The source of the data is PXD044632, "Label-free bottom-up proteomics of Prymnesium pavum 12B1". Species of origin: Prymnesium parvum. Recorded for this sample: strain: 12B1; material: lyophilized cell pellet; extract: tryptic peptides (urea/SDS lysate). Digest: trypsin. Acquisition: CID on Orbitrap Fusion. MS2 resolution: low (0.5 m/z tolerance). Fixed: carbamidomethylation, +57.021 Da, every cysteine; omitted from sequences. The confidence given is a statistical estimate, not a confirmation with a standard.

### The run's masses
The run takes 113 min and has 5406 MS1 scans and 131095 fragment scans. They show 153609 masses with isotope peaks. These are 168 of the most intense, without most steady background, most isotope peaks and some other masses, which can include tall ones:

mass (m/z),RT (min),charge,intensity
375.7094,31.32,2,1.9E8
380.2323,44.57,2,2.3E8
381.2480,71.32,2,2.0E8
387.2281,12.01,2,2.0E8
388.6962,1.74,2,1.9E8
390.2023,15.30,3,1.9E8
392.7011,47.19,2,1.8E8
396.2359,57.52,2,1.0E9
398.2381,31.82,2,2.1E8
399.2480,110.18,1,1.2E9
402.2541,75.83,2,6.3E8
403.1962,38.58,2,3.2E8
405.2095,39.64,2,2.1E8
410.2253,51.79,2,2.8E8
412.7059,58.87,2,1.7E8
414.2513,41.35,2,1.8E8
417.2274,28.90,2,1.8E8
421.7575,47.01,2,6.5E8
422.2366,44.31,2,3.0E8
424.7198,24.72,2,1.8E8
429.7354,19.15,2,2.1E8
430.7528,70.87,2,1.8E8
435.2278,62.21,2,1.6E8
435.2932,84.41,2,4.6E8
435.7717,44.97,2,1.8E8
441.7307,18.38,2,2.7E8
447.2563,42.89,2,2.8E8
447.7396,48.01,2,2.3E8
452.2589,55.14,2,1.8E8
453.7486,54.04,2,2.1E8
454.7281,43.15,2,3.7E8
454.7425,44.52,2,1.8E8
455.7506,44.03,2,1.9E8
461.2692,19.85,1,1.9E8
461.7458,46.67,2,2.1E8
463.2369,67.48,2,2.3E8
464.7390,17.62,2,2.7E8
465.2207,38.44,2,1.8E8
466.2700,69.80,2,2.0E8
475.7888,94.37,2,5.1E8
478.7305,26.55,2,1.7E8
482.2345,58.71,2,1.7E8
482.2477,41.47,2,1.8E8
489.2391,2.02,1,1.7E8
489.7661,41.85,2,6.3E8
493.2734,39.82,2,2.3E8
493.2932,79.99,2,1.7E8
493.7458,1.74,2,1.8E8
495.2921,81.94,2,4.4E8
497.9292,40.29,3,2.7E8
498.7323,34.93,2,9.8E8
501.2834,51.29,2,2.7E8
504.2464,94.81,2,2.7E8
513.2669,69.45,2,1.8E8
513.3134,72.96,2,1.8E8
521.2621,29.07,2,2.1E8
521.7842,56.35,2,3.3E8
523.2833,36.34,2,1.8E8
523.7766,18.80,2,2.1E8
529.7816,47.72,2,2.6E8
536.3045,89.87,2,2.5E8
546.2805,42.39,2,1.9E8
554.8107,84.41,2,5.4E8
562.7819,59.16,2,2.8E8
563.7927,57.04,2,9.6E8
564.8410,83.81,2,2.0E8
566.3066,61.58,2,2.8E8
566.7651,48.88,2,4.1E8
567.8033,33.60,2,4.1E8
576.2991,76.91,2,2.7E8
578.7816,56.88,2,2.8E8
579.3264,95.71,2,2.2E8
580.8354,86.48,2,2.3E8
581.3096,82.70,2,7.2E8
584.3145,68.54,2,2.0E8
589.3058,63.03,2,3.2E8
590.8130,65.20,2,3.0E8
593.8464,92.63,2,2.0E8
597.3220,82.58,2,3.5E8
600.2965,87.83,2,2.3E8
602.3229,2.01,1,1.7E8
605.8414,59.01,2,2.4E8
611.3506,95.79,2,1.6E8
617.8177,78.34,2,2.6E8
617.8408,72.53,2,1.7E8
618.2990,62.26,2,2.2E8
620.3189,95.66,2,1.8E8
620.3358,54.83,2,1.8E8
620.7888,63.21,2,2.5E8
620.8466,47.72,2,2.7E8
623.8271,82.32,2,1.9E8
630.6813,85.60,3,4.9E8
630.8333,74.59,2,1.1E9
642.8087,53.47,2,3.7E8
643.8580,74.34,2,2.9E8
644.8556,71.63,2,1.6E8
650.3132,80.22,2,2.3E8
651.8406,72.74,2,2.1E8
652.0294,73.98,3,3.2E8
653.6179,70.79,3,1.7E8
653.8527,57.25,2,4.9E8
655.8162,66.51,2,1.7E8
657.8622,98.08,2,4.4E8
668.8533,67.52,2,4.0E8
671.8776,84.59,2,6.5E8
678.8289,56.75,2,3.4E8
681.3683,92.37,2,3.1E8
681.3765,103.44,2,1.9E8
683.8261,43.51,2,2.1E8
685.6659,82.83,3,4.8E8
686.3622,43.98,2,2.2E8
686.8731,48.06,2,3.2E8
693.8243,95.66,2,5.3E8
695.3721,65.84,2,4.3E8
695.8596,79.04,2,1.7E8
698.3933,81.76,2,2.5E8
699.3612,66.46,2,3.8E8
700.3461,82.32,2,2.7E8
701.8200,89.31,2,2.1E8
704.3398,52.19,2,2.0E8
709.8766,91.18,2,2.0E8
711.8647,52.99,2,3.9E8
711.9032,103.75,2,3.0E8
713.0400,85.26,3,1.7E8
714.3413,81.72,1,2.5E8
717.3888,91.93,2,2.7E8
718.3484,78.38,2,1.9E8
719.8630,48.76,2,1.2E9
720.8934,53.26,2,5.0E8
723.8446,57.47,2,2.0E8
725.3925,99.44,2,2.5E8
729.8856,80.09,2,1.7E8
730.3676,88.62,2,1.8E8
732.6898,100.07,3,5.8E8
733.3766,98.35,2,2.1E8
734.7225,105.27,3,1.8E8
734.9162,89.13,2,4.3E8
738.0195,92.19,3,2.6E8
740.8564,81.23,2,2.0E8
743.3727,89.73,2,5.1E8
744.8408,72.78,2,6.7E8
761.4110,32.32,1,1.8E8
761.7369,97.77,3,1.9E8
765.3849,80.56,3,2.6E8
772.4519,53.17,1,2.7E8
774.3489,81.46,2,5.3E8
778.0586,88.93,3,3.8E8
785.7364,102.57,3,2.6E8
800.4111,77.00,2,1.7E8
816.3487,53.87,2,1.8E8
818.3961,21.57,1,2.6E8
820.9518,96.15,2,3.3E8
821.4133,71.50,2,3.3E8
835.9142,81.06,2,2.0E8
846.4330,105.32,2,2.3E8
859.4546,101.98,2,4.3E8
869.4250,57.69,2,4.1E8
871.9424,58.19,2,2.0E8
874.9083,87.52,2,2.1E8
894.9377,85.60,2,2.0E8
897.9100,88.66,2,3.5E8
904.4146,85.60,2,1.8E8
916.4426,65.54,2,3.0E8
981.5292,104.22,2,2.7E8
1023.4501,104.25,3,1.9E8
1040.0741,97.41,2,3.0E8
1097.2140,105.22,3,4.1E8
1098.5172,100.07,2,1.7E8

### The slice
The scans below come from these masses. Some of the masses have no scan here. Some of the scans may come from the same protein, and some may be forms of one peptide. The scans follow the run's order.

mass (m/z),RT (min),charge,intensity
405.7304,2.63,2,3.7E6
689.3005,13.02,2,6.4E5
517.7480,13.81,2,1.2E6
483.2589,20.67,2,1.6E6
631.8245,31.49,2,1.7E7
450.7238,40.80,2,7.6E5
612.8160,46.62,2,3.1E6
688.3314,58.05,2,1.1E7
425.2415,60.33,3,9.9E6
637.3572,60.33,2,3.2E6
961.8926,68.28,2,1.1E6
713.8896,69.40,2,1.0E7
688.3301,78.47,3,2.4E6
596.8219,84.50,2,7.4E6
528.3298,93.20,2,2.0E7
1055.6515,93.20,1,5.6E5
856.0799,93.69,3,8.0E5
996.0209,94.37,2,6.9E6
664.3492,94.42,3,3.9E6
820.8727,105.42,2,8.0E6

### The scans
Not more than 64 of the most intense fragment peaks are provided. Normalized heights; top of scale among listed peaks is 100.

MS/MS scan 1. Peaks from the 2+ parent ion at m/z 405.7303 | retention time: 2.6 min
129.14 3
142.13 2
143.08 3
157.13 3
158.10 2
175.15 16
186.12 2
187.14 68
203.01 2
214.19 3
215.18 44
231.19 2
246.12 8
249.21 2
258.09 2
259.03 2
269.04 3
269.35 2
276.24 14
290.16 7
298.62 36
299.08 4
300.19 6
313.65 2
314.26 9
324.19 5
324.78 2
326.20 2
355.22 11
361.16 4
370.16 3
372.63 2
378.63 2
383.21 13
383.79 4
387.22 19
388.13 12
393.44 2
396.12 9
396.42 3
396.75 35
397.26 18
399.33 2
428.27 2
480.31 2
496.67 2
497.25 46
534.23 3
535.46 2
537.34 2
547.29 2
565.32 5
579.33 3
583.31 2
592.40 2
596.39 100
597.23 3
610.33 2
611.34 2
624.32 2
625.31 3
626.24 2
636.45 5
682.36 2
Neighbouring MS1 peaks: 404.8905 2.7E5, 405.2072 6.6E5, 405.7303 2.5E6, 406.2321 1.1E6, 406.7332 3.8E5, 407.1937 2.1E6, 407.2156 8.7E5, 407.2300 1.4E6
Call: TLVNHAR
Certainty: 0.99
Protein: Proteasome alpha-type subunits domain-containing protein (AB1Y20_022179, A0AB34JFF4)
Annotated peaks: 175.15 = y1 | 246.12 = y2 | 383.21 = y3 | 497.25 = y4 | 249.21 = y4 2+ | 596.39 = y5 | 298.62 = y5 2+ | 355.22 = y6 2+ | 215.18 = b2 | 314.26 = b3 | 565.32 = b5 | 636.45 = b6 | 157.13 = y1-H2O | 579.33 = y5-NH3 | 187.14 = a2 | 537.34 = a5 | 396.75 = precursor-H2O 2+ | 597.23 = y5 iso1

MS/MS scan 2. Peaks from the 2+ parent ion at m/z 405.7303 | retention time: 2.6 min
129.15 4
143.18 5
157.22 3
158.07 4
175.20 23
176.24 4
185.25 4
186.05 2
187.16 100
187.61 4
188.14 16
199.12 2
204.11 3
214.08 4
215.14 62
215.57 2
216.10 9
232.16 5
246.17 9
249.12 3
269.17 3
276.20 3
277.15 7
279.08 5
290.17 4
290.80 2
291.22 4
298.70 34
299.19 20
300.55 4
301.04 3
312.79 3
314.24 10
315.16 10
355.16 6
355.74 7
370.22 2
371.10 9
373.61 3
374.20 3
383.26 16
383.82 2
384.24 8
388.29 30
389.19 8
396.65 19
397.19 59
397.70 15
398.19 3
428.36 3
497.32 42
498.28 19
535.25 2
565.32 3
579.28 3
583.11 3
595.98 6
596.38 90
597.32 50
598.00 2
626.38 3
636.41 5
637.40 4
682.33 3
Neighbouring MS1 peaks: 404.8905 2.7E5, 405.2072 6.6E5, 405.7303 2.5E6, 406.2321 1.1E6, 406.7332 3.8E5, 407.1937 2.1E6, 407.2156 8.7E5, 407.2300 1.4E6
The same precursor as scan 1 and at about the same time. Shared peaks include scan 1's b5, b6, y1, y2, y3, y4, y5 and y5 2+.
Call: TLVNHAR
Certainty: 0.99
Protein: Proteasome alpha-type subunits domain-containing protein (AB1Y20_022179, A0AB34JFF4)
Annotated peaks: 175.20 = y1 | 246.17 = y2 | 383.26 = y3 | 497.32 = y4 | 596.38 = y5 | 298.70 = y5 2+ | 215.14 = b2 | 314.24 = b3 | 428.36 = b4 | 565.32 = b5 | 636.41 = b6 | 187.16 = a2 | 397.19 = precursor-H2O 2+ | 498.28 = y4 iso1

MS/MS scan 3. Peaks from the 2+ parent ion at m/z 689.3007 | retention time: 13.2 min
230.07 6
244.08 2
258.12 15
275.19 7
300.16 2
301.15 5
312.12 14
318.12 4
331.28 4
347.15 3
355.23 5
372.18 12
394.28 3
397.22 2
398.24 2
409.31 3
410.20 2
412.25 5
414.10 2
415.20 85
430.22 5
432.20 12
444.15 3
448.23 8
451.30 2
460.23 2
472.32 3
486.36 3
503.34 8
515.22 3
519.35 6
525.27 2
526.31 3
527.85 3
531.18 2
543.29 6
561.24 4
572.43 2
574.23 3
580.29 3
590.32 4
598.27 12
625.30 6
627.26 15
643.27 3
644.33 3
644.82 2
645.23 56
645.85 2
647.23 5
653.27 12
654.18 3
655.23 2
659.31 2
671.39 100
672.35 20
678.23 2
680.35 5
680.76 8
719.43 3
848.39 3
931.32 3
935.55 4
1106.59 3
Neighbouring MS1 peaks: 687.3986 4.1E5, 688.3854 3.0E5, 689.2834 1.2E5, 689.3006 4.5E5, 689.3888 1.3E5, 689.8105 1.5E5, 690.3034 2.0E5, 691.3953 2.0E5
Call: unassigned

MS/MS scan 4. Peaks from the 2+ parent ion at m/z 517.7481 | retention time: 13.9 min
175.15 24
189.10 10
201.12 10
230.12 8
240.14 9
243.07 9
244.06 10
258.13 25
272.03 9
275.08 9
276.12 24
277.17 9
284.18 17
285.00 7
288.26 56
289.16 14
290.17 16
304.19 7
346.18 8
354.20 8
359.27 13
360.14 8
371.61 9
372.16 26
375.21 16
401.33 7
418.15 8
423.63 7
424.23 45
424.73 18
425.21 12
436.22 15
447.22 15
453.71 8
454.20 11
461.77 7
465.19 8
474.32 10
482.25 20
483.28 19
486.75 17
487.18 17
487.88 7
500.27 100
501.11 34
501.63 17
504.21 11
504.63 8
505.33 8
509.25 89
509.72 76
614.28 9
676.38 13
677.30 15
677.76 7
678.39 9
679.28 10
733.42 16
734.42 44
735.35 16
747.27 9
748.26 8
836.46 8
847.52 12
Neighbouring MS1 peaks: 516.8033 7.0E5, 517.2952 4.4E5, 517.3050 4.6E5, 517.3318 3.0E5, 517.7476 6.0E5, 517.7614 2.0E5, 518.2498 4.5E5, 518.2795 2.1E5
Call: no confident match

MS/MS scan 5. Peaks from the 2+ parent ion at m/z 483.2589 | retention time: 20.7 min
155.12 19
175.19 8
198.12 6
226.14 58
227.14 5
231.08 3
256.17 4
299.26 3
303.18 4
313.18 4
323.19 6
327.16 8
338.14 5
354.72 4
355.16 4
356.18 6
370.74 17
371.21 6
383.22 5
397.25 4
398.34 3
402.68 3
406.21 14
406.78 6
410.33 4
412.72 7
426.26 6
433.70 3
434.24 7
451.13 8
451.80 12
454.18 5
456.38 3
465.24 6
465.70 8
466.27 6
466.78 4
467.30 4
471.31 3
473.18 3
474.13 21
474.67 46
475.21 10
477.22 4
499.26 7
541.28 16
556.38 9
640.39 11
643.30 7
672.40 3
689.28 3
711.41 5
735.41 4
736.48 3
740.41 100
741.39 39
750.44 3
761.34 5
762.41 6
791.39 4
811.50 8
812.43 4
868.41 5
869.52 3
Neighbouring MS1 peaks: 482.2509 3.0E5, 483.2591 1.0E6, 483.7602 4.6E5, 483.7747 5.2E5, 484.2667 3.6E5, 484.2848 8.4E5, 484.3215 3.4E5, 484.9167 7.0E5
Call: PGAPSGPVQR
Certainty: 0.99
Protein: PX domain-containing protein (AB1Y20_023357, A0AB34JDM4)
Annotated peaks: 175.19 = y1 | 303.18 = y2 | 499.26 = y4 | 556.38 = y5 | 643.30 = y6 | 740.41 = y7 | 370.74 = y7 2+ | 811.50 = y8 | 406.21 = y8 2+ | 868.41 = y9 | 155.12 = b2 | 226.14 = b3 | 323.19 = b4 | 410.33 = b5 | 467.30 = b6 | 791.39 = b9 | 198.12 = a3 | 474.67 = precursor-H2O 2+ | 741.39 = y7 iso1 | 812.43 = y8 iso1 | 869.52 = y9 iso1

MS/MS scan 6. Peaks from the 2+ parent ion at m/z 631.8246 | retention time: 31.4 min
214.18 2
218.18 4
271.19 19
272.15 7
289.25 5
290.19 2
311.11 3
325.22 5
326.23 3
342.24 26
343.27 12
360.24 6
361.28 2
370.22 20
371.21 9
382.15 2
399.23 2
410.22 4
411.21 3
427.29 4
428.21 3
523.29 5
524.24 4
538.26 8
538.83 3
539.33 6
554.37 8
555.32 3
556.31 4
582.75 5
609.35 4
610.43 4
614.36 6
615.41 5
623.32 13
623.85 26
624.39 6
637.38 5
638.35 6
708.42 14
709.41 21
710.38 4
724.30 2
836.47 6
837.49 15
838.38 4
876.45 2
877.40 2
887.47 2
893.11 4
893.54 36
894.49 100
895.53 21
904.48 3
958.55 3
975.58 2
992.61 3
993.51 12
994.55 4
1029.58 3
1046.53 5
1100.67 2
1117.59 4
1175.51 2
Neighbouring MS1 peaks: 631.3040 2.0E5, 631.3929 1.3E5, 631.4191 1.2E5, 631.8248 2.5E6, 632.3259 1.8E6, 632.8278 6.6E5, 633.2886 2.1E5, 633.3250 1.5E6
Call: VGNVGQANYAAAK
Certainty: 0.99
Protein: 3-oxoacyl-[acyl-carrier-protein] reductase (AB1Y20_021028, A0AB34JHM0)
Annotated peaks: 218.18 = y2 | 289.25 = y3 | 360.24 = y4 | 523.29 = y5 | 637.38 = y6 | 708.42 = y7 | 836.47 = y8 | 893.54 = y9 | 992.61 = y10 | 271.19 = b3 | 370.22 = b4 | 427.29 = b5 | 555.32 = b6 | 876.45 = y9-NH3 | 975.58 = y10-NH3 | 410.22 = b5-NH3 | 538.26 = b6-NH3 | 609.35 = b7-NH3 | 399.23 = a5 | 342.24 = a4 or y4-H2O

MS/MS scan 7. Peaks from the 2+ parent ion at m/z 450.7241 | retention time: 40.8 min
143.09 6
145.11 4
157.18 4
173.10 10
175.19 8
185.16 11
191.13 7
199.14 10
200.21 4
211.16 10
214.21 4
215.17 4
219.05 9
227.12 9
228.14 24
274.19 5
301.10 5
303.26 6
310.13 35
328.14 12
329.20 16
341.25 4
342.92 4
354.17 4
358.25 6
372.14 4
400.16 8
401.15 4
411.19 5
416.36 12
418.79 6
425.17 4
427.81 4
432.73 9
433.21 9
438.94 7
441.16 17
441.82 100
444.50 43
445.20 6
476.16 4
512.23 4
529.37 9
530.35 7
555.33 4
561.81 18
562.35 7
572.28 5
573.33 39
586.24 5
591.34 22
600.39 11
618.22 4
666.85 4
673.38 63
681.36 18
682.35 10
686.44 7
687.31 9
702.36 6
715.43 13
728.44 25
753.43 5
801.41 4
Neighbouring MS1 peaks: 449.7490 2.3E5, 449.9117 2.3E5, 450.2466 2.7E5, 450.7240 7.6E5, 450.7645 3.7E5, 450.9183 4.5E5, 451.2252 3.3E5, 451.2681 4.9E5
Call: VQTFDYK
Certainty: 0.99
Protein: PX domain-containing protein (AB1Y20_023357, A0AB34JDM4)
Annotated peaks: 310.13 = y2 | 425.17 = y3 | 572.28 = y4 | 673.38 = y5 | 801.41 = y6 | 228.14 = b2 | 329.20 = b3 | 591.34 = b5 | 555.33 = y4-NH3 | 211.16 = b2-NH3 | 573.33 = b5-H2O | 441.82 = precursor-H2O 2+

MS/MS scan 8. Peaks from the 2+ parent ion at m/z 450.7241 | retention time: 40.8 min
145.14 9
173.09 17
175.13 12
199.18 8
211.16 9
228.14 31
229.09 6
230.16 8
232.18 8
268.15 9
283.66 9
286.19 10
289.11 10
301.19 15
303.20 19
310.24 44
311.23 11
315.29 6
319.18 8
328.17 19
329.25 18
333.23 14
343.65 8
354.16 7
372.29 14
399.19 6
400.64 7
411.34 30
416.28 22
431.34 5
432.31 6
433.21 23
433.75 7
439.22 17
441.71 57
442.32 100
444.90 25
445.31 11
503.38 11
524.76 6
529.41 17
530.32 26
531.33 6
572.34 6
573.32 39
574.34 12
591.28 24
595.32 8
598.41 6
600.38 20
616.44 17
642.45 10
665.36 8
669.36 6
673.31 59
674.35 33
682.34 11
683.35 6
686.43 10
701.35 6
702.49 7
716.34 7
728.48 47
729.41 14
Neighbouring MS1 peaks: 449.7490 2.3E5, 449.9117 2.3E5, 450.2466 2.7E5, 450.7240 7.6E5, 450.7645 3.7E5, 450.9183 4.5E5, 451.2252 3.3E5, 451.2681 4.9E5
Same precursor as scan 7 and at about the same time. The peaks in common include that scan's b2, b5, y2, y4 and y5.
Call: VQTFDYK
Certainty: 0.60
Protein: PX domain-containing protein (AB1Y20_023357, A0AB34JDM4), if the peptide is right
Annotated peaks: 310.24 = y2 | 572.34 = y4 | 673.31 = y5 | 228.14 = b2 | 591.28 = b5 | 211.16 = b2-NH3 | 573.32 = b5-H2O | 301.19 = a3 | 441.71 = precursor-H2O 2+ | 574.34 = b5-H2O iso1 | 674.35 = y5 iso1

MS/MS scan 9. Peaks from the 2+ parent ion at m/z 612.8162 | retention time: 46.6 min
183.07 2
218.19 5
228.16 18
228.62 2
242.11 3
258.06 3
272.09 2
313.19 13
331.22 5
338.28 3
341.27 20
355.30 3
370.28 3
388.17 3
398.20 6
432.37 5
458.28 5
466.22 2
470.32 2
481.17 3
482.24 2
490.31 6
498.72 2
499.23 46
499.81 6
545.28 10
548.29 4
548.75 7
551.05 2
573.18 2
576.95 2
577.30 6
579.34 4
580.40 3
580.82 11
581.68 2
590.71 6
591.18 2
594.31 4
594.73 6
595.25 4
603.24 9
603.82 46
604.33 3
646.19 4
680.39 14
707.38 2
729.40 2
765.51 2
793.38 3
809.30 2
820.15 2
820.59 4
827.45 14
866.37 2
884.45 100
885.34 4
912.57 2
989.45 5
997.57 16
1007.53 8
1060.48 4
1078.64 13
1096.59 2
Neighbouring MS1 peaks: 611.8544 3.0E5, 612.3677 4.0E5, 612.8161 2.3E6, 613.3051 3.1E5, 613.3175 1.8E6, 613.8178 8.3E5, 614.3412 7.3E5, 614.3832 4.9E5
Call: AGVIGM(ox)TM(ox)TLAK
Certainty: 0.99
Protein: 3-oxoacyl-[acyl-carrier-protein] reductase (AB1Y20_021028, A0AB34JHM0)
Annotated peaks: 218.19 = y2 | 331.22 = y3 | 432.37 = y4 | 579.34 = y5 | 680.39 = y6 | 827.45 = y7 | 884.45 = y8 | 997.57 = y9 | 499.23 = y9 2+ | 577.30 = y11 2+ | 228.16 = b3 | 341.27 = b4 | 398.20 = b5 | 545.28 = b6 | 793.38 = b8 | 1007.53 = b10 | 989.45 = b10-H2O | 1060.48 = b11-H2O | 370.28 = a5 | 313.19 = a4 or y3-H2O | 1078.64 = b11 or y10-H2O | 603.82 = precursor-H2O 2+ | 885.34 = y8 iso1

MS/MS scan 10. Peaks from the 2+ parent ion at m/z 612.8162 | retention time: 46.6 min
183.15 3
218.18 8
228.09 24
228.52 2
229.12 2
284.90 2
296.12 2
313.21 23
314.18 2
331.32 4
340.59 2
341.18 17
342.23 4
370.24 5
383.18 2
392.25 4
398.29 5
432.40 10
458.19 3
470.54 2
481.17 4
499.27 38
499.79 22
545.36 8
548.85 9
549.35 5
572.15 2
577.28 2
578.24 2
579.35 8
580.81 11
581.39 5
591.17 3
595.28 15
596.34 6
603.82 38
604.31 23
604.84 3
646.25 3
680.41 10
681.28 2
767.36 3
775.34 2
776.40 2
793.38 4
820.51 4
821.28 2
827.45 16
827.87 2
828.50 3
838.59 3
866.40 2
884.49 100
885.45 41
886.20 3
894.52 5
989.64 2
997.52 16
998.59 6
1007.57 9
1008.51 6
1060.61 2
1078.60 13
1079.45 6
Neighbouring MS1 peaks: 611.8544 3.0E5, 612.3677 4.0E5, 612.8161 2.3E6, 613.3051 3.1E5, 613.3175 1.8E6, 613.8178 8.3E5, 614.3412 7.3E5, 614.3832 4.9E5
Same precursor as scan 9 and at about the same time. Shared peaks include scan 9's y3, y4, y5, y6, y7, y8, y9 and y9 2+.
Call: AGVIGM(ox)TM(ox)TLAK
Certainty: 0.99
Protein: 3-oxoacyl-[acyl-carrier-protein] reductase (AB1Y20_021028, A0AB34JHM0)
Annotated peaks: 218.18 = y2 | 331.32 = y3 | 432.40 = y4 | 579.35 = y5 | 680.41 = y6 | 827.45 = y7 | 884.49 = y8 | 997.52 = y9 | 499.27 = y9 2+ | 548.85 = y10 2+ | 228.09 = b3 | 341.18 = b4 | 398.29 = b5 | 545.36 = b6 | 646.25 = b7 | 793.38 = b8 | 894.52 = b9 | 1007.57 = b10 | 1078.60 = b11 | 775.34 = b8-H2O | 989.64 = b10-H2O | 1060.61 = b11-H2O | 370.24 = a5 | 313.21 = a4 or y3-H2O | 603.82 = precursor-H2O 2+ | 681.28 = y6 iso1 | 885.45 = y8 iso1 | 998.59 = y9 iso1 | 1008.51 = b10 iso1 | 1079.45 = b11 iso1

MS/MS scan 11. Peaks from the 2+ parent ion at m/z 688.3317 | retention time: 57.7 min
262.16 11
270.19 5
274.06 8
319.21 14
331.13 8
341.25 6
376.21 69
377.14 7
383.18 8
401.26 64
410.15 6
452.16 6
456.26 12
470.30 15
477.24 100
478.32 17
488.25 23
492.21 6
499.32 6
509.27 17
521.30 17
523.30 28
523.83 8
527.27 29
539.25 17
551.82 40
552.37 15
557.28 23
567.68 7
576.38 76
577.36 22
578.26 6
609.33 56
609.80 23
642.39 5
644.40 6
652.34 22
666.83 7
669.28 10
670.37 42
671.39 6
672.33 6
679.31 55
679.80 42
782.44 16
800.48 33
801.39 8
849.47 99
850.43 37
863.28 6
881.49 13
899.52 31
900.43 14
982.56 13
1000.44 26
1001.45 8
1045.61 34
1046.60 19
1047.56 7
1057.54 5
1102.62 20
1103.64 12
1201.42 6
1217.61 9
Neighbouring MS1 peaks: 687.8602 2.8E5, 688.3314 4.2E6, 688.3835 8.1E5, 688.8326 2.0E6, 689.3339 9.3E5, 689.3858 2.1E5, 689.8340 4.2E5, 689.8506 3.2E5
Call: SADGPVCIVTGGSR
Certainty: 0.99
Protein: 3-oxoacyl-[acyl-carrier-protein] reductase (AB1Y20_021028, A0AB34JHM0)
Annotated peaks: 262.16 = y2 | 319.21 = y3 | 376.21 = y4 | 477.24 = y5 | 576.38 = y6 | 849.47 = y8 | 1045.61 = y10 | 523.30 = y10 2+ | 1102.62 = y11 | 551.82 = y11 2+ | 1217.61 = y12 | 609.33 = y12 2+ | 274.06 = b3 | 331.13 = b4 | 527.27 = b6 | 800.48 = b8 | 899.52 = b9 | 1000.44 = b10 | 1057.54 = b11 | 672.33 = y7-NH3 | 410.15 = b5-H2O | 509.27 = b6-H2O | 669.28 = b7-H2O | 782.44 = b8-H2O | 881.49 = b9-H2O | 982.56 = b10-H2O | 499.32 = a6 | 679.31 = precursor-H2O 2+ | 377.14 = y4 iso1 | 478.32 = y5 iso1 | 577.36 = y6 iso1 | 801.39 = b8 iso1 | 850.43 = y8 iso1 | 900.43 = b9 iso1 | 1001.45 = b10 iso1 | 1046.60 = y10 iso1 | 1103.64 = y11 iso1

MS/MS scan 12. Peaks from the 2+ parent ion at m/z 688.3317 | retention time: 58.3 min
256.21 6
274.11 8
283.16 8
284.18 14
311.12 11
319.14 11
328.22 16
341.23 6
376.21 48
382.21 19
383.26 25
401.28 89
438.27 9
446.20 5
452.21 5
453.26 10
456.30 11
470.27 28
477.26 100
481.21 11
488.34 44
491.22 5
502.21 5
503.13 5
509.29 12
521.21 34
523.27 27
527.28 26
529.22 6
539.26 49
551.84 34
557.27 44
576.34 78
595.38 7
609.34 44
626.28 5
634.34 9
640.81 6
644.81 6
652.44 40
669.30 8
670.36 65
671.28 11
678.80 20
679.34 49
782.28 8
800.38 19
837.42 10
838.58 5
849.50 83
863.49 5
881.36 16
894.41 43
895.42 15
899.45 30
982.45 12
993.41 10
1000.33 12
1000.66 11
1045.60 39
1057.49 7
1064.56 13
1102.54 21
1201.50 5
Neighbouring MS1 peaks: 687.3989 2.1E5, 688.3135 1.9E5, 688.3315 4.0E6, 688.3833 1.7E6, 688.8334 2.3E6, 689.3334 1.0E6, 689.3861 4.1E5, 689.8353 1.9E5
Same precursor as scan 11. Shared peaks include that scan's y5, y6, y8, y10, y10 2+, y11, y11 2+ and y12 2+.
Call: SADGPVCIVTGGSR
Certainty: 0.99
Protein: 3-oxoacyl-[acyl-carrier-protein] reductase (AB1Y20_021028, A0AB34JHM0)
Annotated peaks: 319.14 = y3 | 376.21 = y4 | 477.26 = y5 | 576.34 = y6 | 849.50 = y8 | 1045.60 = y10 | 523.27 = y10 2+ | 1102.54 = y11 | 551.84 = y11 2+ | 609.34 = y12 2+ | 644.81 = y13 2+ | 274.11 = b3 | 527.28 = b6 | 800.38 = b8 | 899.45 = b9 | 1057.49 = b11 | 1201.50 = b13 | 256.21 = b3-H2O | 509.29 = b6-H2O | 669.30 = b7-H2O | 782.28 = b8-H2O | 881.36 = b9-H2O | 982.45 = b10-H2O | 679.34 = precursor-H2O 2+

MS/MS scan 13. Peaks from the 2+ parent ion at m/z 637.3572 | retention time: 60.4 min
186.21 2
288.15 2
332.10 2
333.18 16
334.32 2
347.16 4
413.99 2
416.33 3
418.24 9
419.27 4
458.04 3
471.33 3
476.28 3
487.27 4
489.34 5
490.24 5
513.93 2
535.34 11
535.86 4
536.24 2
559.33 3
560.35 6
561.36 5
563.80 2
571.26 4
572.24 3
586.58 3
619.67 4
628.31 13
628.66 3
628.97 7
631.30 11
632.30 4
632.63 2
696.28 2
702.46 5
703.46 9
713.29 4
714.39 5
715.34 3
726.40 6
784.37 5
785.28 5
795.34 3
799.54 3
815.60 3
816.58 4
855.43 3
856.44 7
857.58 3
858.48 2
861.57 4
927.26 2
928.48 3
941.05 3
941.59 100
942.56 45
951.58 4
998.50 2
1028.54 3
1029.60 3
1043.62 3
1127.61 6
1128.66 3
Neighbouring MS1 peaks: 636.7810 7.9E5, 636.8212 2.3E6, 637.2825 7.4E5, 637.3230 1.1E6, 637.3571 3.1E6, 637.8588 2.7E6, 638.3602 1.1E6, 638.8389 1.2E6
Call: FGKPEEVAGLVK
Certainty: 0.99
Protein: 3-oxoacyl-[acyl-carrier-protein] reductase (AB1Y20_021028, A0AB34JHM0)
Annotated peaks: 416.33 = y4 | 487.27 = y5 | 941.59 = y9 | 535.34 = y10 2+ | 333.18 = b3 | 559.33 = b5 | 1028.54 = b10 | 1127.61 = b11 | 628.31 = precursor-H2O 2+ | 942.56 = y9 iso1 | 1029.60 = b10 iso1 | 1128.66 = b11 iso1

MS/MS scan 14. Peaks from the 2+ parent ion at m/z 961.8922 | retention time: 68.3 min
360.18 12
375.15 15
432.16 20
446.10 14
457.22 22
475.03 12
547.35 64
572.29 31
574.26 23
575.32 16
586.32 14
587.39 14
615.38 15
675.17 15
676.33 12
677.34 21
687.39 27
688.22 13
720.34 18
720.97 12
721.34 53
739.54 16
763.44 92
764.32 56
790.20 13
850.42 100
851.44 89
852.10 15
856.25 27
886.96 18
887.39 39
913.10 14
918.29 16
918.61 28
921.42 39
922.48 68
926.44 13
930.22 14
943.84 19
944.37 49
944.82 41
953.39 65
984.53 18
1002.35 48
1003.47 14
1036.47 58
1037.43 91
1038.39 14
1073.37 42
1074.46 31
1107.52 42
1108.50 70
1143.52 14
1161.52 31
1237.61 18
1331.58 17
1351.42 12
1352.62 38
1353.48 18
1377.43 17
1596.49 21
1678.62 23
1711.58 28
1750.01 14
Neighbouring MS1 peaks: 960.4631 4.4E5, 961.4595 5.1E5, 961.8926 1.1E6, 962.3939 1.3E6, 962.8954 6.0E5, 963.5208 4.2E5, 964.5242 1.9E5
Call: LVDEDDEADASSEDWAR
Certainty: 0.99
Protein: PX domain-containing protein (AB1Y20_023357, A0AB34JDM4)
Annotated peaks: 432.16 = y3 | 547.35 = y4 | 676.33 = y5 | 763.44 = y6 | 850.42 = y7 | 921.42 = y8 | 1036.47 = y9 | 1107.52 = y10 | 457.22 = b4 | 572.29 = b5 | 687.39 = b6 | 887.39 = b8 | 1002.35 = b9 | 1073.37 = b10 | 953.39 = precursor-H2O 2+ | 688.22 = b6 iso1 | 764.32 = y6 iso1 | 1003.47 = b9 iso1 | 1074.46 = b10 iso1

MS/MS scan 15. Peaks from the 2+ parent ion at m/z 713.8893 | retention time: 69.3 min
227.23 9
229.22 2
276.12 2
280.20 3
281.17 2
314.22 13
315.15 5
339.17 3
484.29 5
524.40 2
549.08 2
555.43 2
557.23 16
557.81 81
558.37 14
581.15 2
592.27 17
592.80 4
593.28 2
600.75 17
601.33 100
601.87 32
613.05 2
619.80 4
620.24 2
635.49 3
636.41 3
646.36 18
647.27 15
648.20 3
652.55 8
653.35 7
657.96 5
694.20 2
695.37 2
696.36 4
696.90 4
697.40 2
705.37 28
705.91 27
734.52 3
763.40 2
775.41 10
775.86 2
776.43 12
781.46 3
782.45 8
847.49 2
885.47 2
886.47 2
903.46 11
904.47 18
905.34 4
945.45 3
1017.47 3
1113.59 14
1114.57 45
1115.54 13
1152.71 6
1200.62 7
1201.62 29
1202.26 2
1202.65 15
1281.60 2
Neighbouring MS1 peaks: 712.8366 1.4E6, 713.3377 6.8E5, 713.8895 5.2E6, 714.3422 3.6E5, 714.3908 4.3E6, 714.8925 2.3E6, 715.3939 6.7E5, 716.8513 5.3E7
Call: LLSPLQEPSSVEK
Certainty: 0.99
Protein: Proteasome alpha-type subunits domain-containing protein (AB1Y20_022179, A0AB34JFF4)
Annotated peaks: 276.12 = y2 | 646.36 = y6 | 775.41 = y7 | 903.46 = y8 | 1113.59 = y10 | 557.23 = y10 2+ | 1200.62 = y11 | 600.75 = y11 2+ | 227.23 = b2 | 314.22 = b3 | 524.40 = b5 | 652.55 = b6 | 781.46 = b7 | 885.47 = y8-H2O | 635.49 = b6-NH3 | 763.40 = b7-H2O

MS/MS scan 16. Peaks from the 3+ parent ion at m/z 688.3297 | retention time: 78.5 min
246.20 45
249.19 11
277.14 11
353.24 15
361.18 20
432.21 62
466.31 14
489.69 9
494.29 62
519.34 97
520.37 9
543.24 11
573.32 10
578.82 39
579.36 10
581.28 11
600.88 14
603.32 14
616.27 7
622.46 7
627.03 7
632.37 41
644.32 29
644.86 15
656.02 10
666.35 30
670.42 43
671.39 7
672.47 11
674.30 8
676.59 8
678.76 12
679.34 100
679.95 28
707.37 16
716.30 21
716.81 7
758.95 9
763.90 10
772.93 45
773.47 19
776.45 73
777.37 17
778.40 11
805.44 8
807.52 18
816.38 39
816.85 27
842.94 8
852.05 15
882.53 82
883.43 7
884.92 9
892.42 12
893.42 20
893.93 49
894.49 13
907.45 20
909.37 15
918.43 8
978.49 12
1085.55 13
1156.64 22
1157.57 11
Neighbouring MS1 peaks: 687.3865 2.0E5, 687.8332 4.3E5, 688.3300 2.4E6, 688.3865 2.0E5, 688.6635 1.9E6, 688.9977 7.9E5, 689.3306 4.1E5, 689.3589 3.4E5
Call: IYEADSHVGIAMSGLSADAR
Certainty: 0.99
Protein: Proteasome alpha-type subunits domain-containing protein (AB1Y20_022179, A0AB34JFF4)
Annotated peaks: 246.20 = y2 | 361.18 = y3 | 432.21 = y4 | 519.34 = y5 | 632.37 = y6 | 776.45 = y8 | 907.45 = y9 | 978.49 = y10 | 489.69 = y10 2+ | 893.93 = y18 2+ | 277.14 = b2 | 679.34 = b6 | 816.38 = b7 | 1085.55 = b10 | 543.24 = b10 2+ | 1156.64 = b11 | 578.82 = b11 2+ | 644.32 = b12 2+ | 716.30 = b14 2+ | 772.93 = b15 2+ | 852.05 = b17 2+ | 909.37 = b18 2+ | 707.37 = b14-H2O 2+ | 763.90 = b15-H2O 2+ | 807.52 = b16-H2O 2+ | 842.94 = b17-H2O 2+ | 249.19 = a2 | 520.37 = y5 iso1 | 777.37 = y8 iso1 | 1157.57 = b11 iso1

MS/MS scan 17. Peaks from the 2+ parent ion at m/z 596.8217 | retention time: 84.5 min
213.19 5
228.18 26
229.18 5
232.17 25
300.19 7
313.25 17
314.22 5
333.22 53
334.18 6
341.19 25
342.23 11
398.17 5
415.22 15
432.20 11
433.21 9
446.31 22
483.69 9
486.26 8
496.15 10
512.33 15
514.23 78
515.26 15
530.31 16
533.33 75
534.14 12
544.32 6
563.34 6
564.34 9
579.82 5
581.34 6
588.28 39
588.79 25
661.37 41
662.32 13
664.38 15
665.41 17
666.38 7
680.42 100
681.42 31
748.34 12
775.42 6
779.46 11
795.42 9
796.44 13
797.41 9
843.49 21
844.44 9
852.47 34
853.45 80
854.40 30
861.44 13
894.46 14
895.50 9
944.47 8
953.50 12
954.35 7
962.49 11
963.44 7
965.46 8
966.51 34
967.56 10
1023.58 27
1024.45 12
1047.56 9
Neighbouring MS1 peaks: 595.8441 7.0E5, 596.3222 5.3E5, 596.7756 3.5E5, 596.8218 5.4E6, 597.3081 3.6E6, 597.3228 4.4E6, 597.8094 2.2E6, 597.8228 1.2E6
Against scan 9, the neutral mass is about 31.99 Da lighter. The peaks in common include scan 9's b3, b4, b5 and y4. Shifted by that mass: that scan's y7 to 795.42, y8 to 852.47, y9 to 965.46.
Call: AGVIGMTMTLAK
Certainty: 0.90
Protein: 3-oxoacyl-[acyl-carrier-protein] reductase (AB1Y20_021028, A0AB34JHM0)
Annotated peaks: 432.20 = y4 | 563.34 = y5 | 664.38 = y6 | 795.42 = y7 | 852.47 = y8 | 965.46 = y9 | 228.18 = b3 | 341.19 = b4 | 398.17 = b5 | 415.22 = y4-NH3 | 1047.56 = y10-NH3 | 313.25 = a4 or y3-H2O

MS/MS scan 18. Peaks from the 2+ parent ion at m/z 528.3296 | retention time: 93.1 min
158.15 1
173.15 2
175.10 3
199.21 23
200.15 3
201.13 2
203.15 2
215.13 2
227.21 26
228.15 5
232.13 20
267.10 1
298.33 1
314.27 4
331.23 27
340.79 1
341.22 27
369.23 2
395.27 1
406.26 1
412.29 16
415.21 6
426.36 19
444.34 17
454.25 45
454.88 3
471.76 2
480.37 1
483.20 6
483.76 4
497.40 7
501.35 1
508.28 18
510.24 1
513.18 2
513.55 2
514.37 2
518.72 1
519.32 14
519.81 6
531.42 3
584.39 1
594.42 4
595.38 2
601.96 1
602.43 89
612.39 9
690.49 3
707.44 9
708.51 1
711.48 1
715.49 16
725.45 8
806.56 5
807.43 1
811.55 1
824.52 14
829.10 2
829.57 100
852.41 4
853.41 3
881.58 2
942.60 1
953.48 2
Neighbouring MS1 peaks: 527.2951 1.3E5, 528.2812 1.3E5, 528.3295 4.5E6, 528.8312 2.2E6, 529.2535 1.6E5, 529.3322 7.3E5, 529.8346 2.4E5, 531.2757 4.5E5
Call: IINIASIVGR
Certainty: 0.99
Protein: 3-oxoacyl-[acyl-carrier-protein] reductase (AB1Y20_021028, A0AB34JHM0)
Annotated peaks: 175.10 = y1 | 232.13 = y2 | 331.23 = y3 | 444.34 = y4 | 531.42 = y5 | 602.43 = y6 | 715.49 = y7 | 829.57 = y8 | 415.21 = y8 2+ | 227.21 = b2 | 341.22 = b3 | 454.25 = b4 | 612.39 = b6 | 725.45 = b7 | 824.52 = b8 | 215.13 = y2-NH3 | 314.27 = y3-NH3 | 508.28 = b5-NH3 | 594.42 = b6-H2O | 707.44 = b7-H2O | 806.56 = b8-H2O | 199.21 = a2 | 426.36 = a4 | 497.40 = a5 | 519.32 = precursor-H2O 2+

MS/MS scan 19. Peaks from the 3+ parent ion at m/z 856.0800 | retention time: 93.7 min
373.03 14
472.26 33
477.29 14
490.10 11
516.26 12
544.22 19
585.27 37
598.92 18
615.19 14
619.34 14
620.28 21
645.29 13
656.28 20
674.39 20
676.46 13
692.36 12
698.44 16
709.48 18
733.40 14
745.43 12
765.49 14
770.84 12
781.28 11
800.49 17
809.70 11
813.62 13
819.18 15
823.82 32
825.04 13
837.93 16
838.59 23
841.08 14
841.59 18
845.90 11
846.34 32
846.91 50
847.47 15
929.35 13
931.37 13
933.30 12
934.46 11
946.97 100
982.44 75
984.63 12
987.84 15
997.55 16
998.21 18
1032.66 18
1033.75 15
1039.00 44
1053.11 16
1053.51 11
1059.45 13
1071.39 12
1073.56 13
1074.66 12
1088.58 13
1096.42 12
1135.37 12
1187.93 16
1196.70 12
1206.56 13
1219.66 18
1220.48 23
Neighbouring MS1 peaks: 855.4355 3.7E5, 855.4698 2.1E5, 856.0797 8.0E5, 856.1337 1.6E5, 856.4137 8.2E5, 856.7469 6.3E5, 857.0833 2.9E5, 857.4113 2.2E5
Call: ETCVLAPDCHGLVLDQLEGNAVR
Certainty: 0.90
Protein: PX domain-containing protein (AB1Y20_023357, A0AB34JDM4)
Annotated peaks: 516.26 = y5 | 645.29 = y6 | 692.36 = y13 2+ | 946.97 = y17 2+ | 982.44 = y18 2+ | 1039.00 = y19 2+ | 1088.58 = y20 2+ | 490.10 = b4 | 674.39 = b6 | 373.03 = b3-H2O | 472.26 = b4-H2O | 585.27 = b5-H2O | 656.28 = b6-H2O | 841.08 = y15 2+ or b15 2+

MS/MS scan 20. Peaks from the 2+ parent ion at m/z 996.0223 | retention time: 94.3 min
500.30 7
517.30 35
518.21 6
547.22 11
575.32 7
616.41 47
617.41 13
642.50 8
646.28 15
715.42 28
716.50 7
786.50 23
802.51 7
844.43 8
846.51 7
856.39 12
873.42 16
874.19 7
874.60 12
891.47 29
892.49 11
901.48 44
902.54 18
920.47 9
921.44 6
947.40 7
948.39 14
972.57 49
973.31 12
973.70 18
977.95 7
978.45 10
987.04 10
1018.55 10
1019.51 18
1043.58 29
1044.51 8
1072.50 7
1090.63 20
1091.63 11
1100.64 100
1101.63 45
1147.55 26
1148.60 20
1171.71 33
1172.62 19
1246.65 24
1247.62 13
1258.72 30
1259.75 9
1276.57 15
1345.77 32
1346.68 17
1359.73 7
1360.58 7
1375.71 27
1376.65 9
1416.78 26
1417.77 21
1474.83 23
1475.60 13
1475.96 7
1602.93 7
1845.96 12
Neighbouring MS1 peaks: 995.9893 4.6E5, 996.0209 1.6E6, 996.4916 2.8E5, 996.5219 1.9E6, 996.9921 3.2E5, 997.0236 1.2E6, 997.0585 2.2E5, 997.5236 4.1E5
Call: VVVNYASSAGAADAVVQEIK
Certainty: 0.99
Protein: 3-oxoacyl-[acyl-carrier-protein] reductase (AB1Y20_021028, A0AB34JHM0)
Annotated peaks: 517.30 = y4 | 616.41 = y5 | 786.50 = y7 | 901.48 = y8 | 972.57 = y9 | 1043.58 = y10 | 1100.64 = y11 | 1171.71 = y12 | 1258.72 = y13 | 1345.77 = y14 | 1416.78 = y15 | 575.32 = b5 | 646.28 = b6 | 891.47 = b9 | 948.39 = b10 | 1019.51 = b11 | 1090.63 = b12 | 1276.57 = b14 | 1375.71 = b15 | 1474.83 = b16 | 1602.93 = b17 | 500.30 = y4-NH3 | 802.51 = b8-H2O | 873.42 = b9-H2O | 1072.50 = b12-H2O | 920.47 = a10 | 715.42 = y6 or b7-H2O | 987.04 = precursor-H2O 2+ | 518.21 = y4 iso1 | 617.41 = y5 iso1 | 892.49 = b9 iso1 | 902.54 = y8 iso1 | 1044.51 = y10 iso1 | 1091.63 = b12 iso1 | 1101.63 = y11 iso1 | 1172.62 = y12 iso1 | 1259.75 = y13 iso1 | 1346.68 = y14 iso1 | 1376.65 = b15 iso1 | 1417.77 = y15 iso1

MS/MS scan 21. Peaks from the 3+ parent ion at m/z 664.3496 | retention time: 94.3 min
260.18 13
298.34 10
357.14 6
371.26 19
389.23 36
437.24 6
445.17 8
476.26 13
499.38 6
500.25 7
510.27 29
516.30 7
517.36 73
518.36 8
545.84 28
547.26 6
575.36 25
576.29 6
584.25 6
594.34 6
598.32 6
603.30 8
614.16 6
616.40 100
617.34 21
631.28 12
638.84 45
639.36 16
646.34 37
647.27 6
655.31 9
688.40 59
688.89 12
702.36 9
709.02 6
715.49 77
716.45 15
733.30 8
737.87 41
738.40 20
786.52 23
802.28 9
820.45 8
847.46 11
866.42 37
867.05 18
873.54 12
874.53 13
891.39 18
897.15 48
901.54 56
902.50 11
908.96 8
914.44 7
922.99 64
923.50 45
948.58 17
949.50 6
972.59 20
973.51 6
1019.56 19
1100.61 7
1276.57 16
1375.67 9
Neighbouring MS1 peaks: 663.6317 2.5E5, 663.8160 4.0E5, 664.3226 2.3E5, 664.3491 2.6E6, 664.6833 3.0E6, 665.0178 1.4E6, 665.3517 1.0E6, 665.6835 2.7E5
Same neutral mass as scan 20, in a different charge state and at about the same time. Recurring here: that scan's b14, b15, y4, y5, y7, y8, y9 and y11.
Call: VVVNYASSAGAADAVVQEIK
Certainty: 0.99
Protein: 3-oxoacyl-[acyl-carrier-protein] reductase (AB1Y20_021028, A0AB34JHM0)
Annotated peaks: 260.18 = y2 | 389.23 = y3 | 517.36 = y4 | 616.40 = y5 | 715.49 = y6 | 786.52 = y7 | 901.54 = y8 | 972.59 = y9 | 1100.61 = y11 | 709.02 = y15 2+ | 847.46 = y17 2+ | 897.15 = y18 2+ | 298.34 = b3 | 575.36 = b5 | 646.34 = b6 | 733.30 = b7 | 820.45 = b8 | 891.39 = b9 | 948.58 = b10 | 1019.56 = b11 | 510.27 = b11 2+ | 545.84 = b12 2+ | 603.30 = b13 2+ | 1276.57 = b14 | 638.84 = b14 2+ | 1375.67 = b15 | 688.40 = b15 2+ | 737.87 = b16 2+ | 802.28 = b17 2+ | 866.42 = b18 2+ | 922.99 = b19 2+ | 371.26 = y3-H2O | 499.38 = y4-H2O | 500.25 = y4-NH3 | 598.32 = y5-H2O | 873.54 = b9-H2O | 874.53 = b9-NH3 | 594.34 = b13-H2O 2+ | 518.36 = y4 iso1 | 576.29 = b5 iso1 | 617.34 = y5 iso1 | 647.27 = b6 iso1 | 902.50 = y8 iso1 | 949.50 = b10 iso1 | 973.51 = y9 iso1

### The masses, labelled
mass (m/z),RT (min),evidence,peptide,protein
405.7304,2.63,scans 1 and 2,TLVNHAR,Proteasome alpha-type subunits domain-containing protein (A0AB34JFF4)
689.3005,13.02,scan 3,unlabelled,-
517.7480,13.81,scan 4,unlabelled,-
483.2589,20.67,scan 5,PGAPSGPVQR,PX domain-containing protein (A0AB34JDM4)
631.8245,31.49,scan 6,VGNVGQANYAAAK,3-oxoacyl-[acyl-carrier-protein] reductase (A0AB34JHM0)
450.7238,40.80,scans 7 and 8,VQTFDYK,PX domain-containing protein (A0AB34JDM4)
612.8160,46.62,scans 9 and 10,AGVIGM(ox)TM(ox)TLAK,3-oxoacyl-[acyl-carrier-protein] reductase (A0AB34JHM0)
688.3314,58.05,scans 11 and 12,SADGPVCIVTGGSR,3-oxoacyl-[acyl-carrier-protein] reductase (A0AB34JHM0)
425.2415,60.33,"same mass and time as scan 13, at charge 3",FGKPEEVAGLVK,3-oxoacyl-[acyl-carrier-protein] reductase (A0AB34JHM0)
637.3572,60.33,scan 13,FGKPEEVAGLVK,3-oxoacyl-[acyl-carrier-protein] reductase (A0AB34JHM0)
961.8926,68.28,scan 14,LVDEDDEADASSEDWAR,PX domain-containing protein (A0AB34JDM4)
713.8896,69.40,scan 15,LLSPLQEPSSVEK,Proteasome alpha-type subunits domain-containing protein (A0AB34JFF4)
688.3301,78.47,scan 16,IYEADSHVGIAMSGLSADAR,Proteasome alpha-type subunits domain-containing protein (A0AB34JFF4)
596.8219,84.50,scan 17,AGVIGMTMTLAK,3-oxoacyl-[acyl-carrier-protein] reductase (A0AB34JHM0)
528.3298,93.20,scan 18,IINIASIVGR,3-oxoacyl-[acyl-carrier-protein] reductase (A0AB34JHM0)
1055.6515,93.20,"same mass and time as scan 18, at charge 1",IINIASIVGR,3-oxoacyl-[acyl-carrier-protein] reductase (A0AB34JHM0)
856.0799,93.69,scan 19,ETCVLAPDCHGLVLDQLEGNAVR,PX domain-containing protein (A0AB34JDM4)
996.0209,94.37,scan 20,VVVNYASSAGAADAVVQEIK,3-oxoacyl-[acyl-carrier-protein] reductase (A0AB34JHM0)
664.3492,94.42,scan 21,VVVNYASSAGAADAVVQEIK,3-oxoacyl-[acyl-carrier-protein] reductase (A0AB34JHM0)
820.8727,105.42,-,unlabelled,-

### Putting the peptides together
- Scans 1, 2, 15 and 16: 3 peptides of Proteasome alpha-type subunits domain-containing protein (AB1Y20_022179, A0AB34JFF4). These scans cover residues 54-93 of its 205 residues.
- Scans 5, 7, 14 and 19: 4 peptides of PX domain-containing protein (AB1Y20_023357, A0AB34JDM4). These scans cover residues 2-11, 181-187, 336-352 and 444-466 of its 499 residues. Scan 8 may belong here too.
- Scans 6, 9, 10, 11, 12, 13, 17, 18, 20 and 21: 6 peptides of 3-oxoacyl-[acyl-carrier-protein] reductase (AB1Y20_021028, A0AB34JHM0). These scans cover residues 35-48, 65-84, 178-212 and 254-265 of its 292 residues.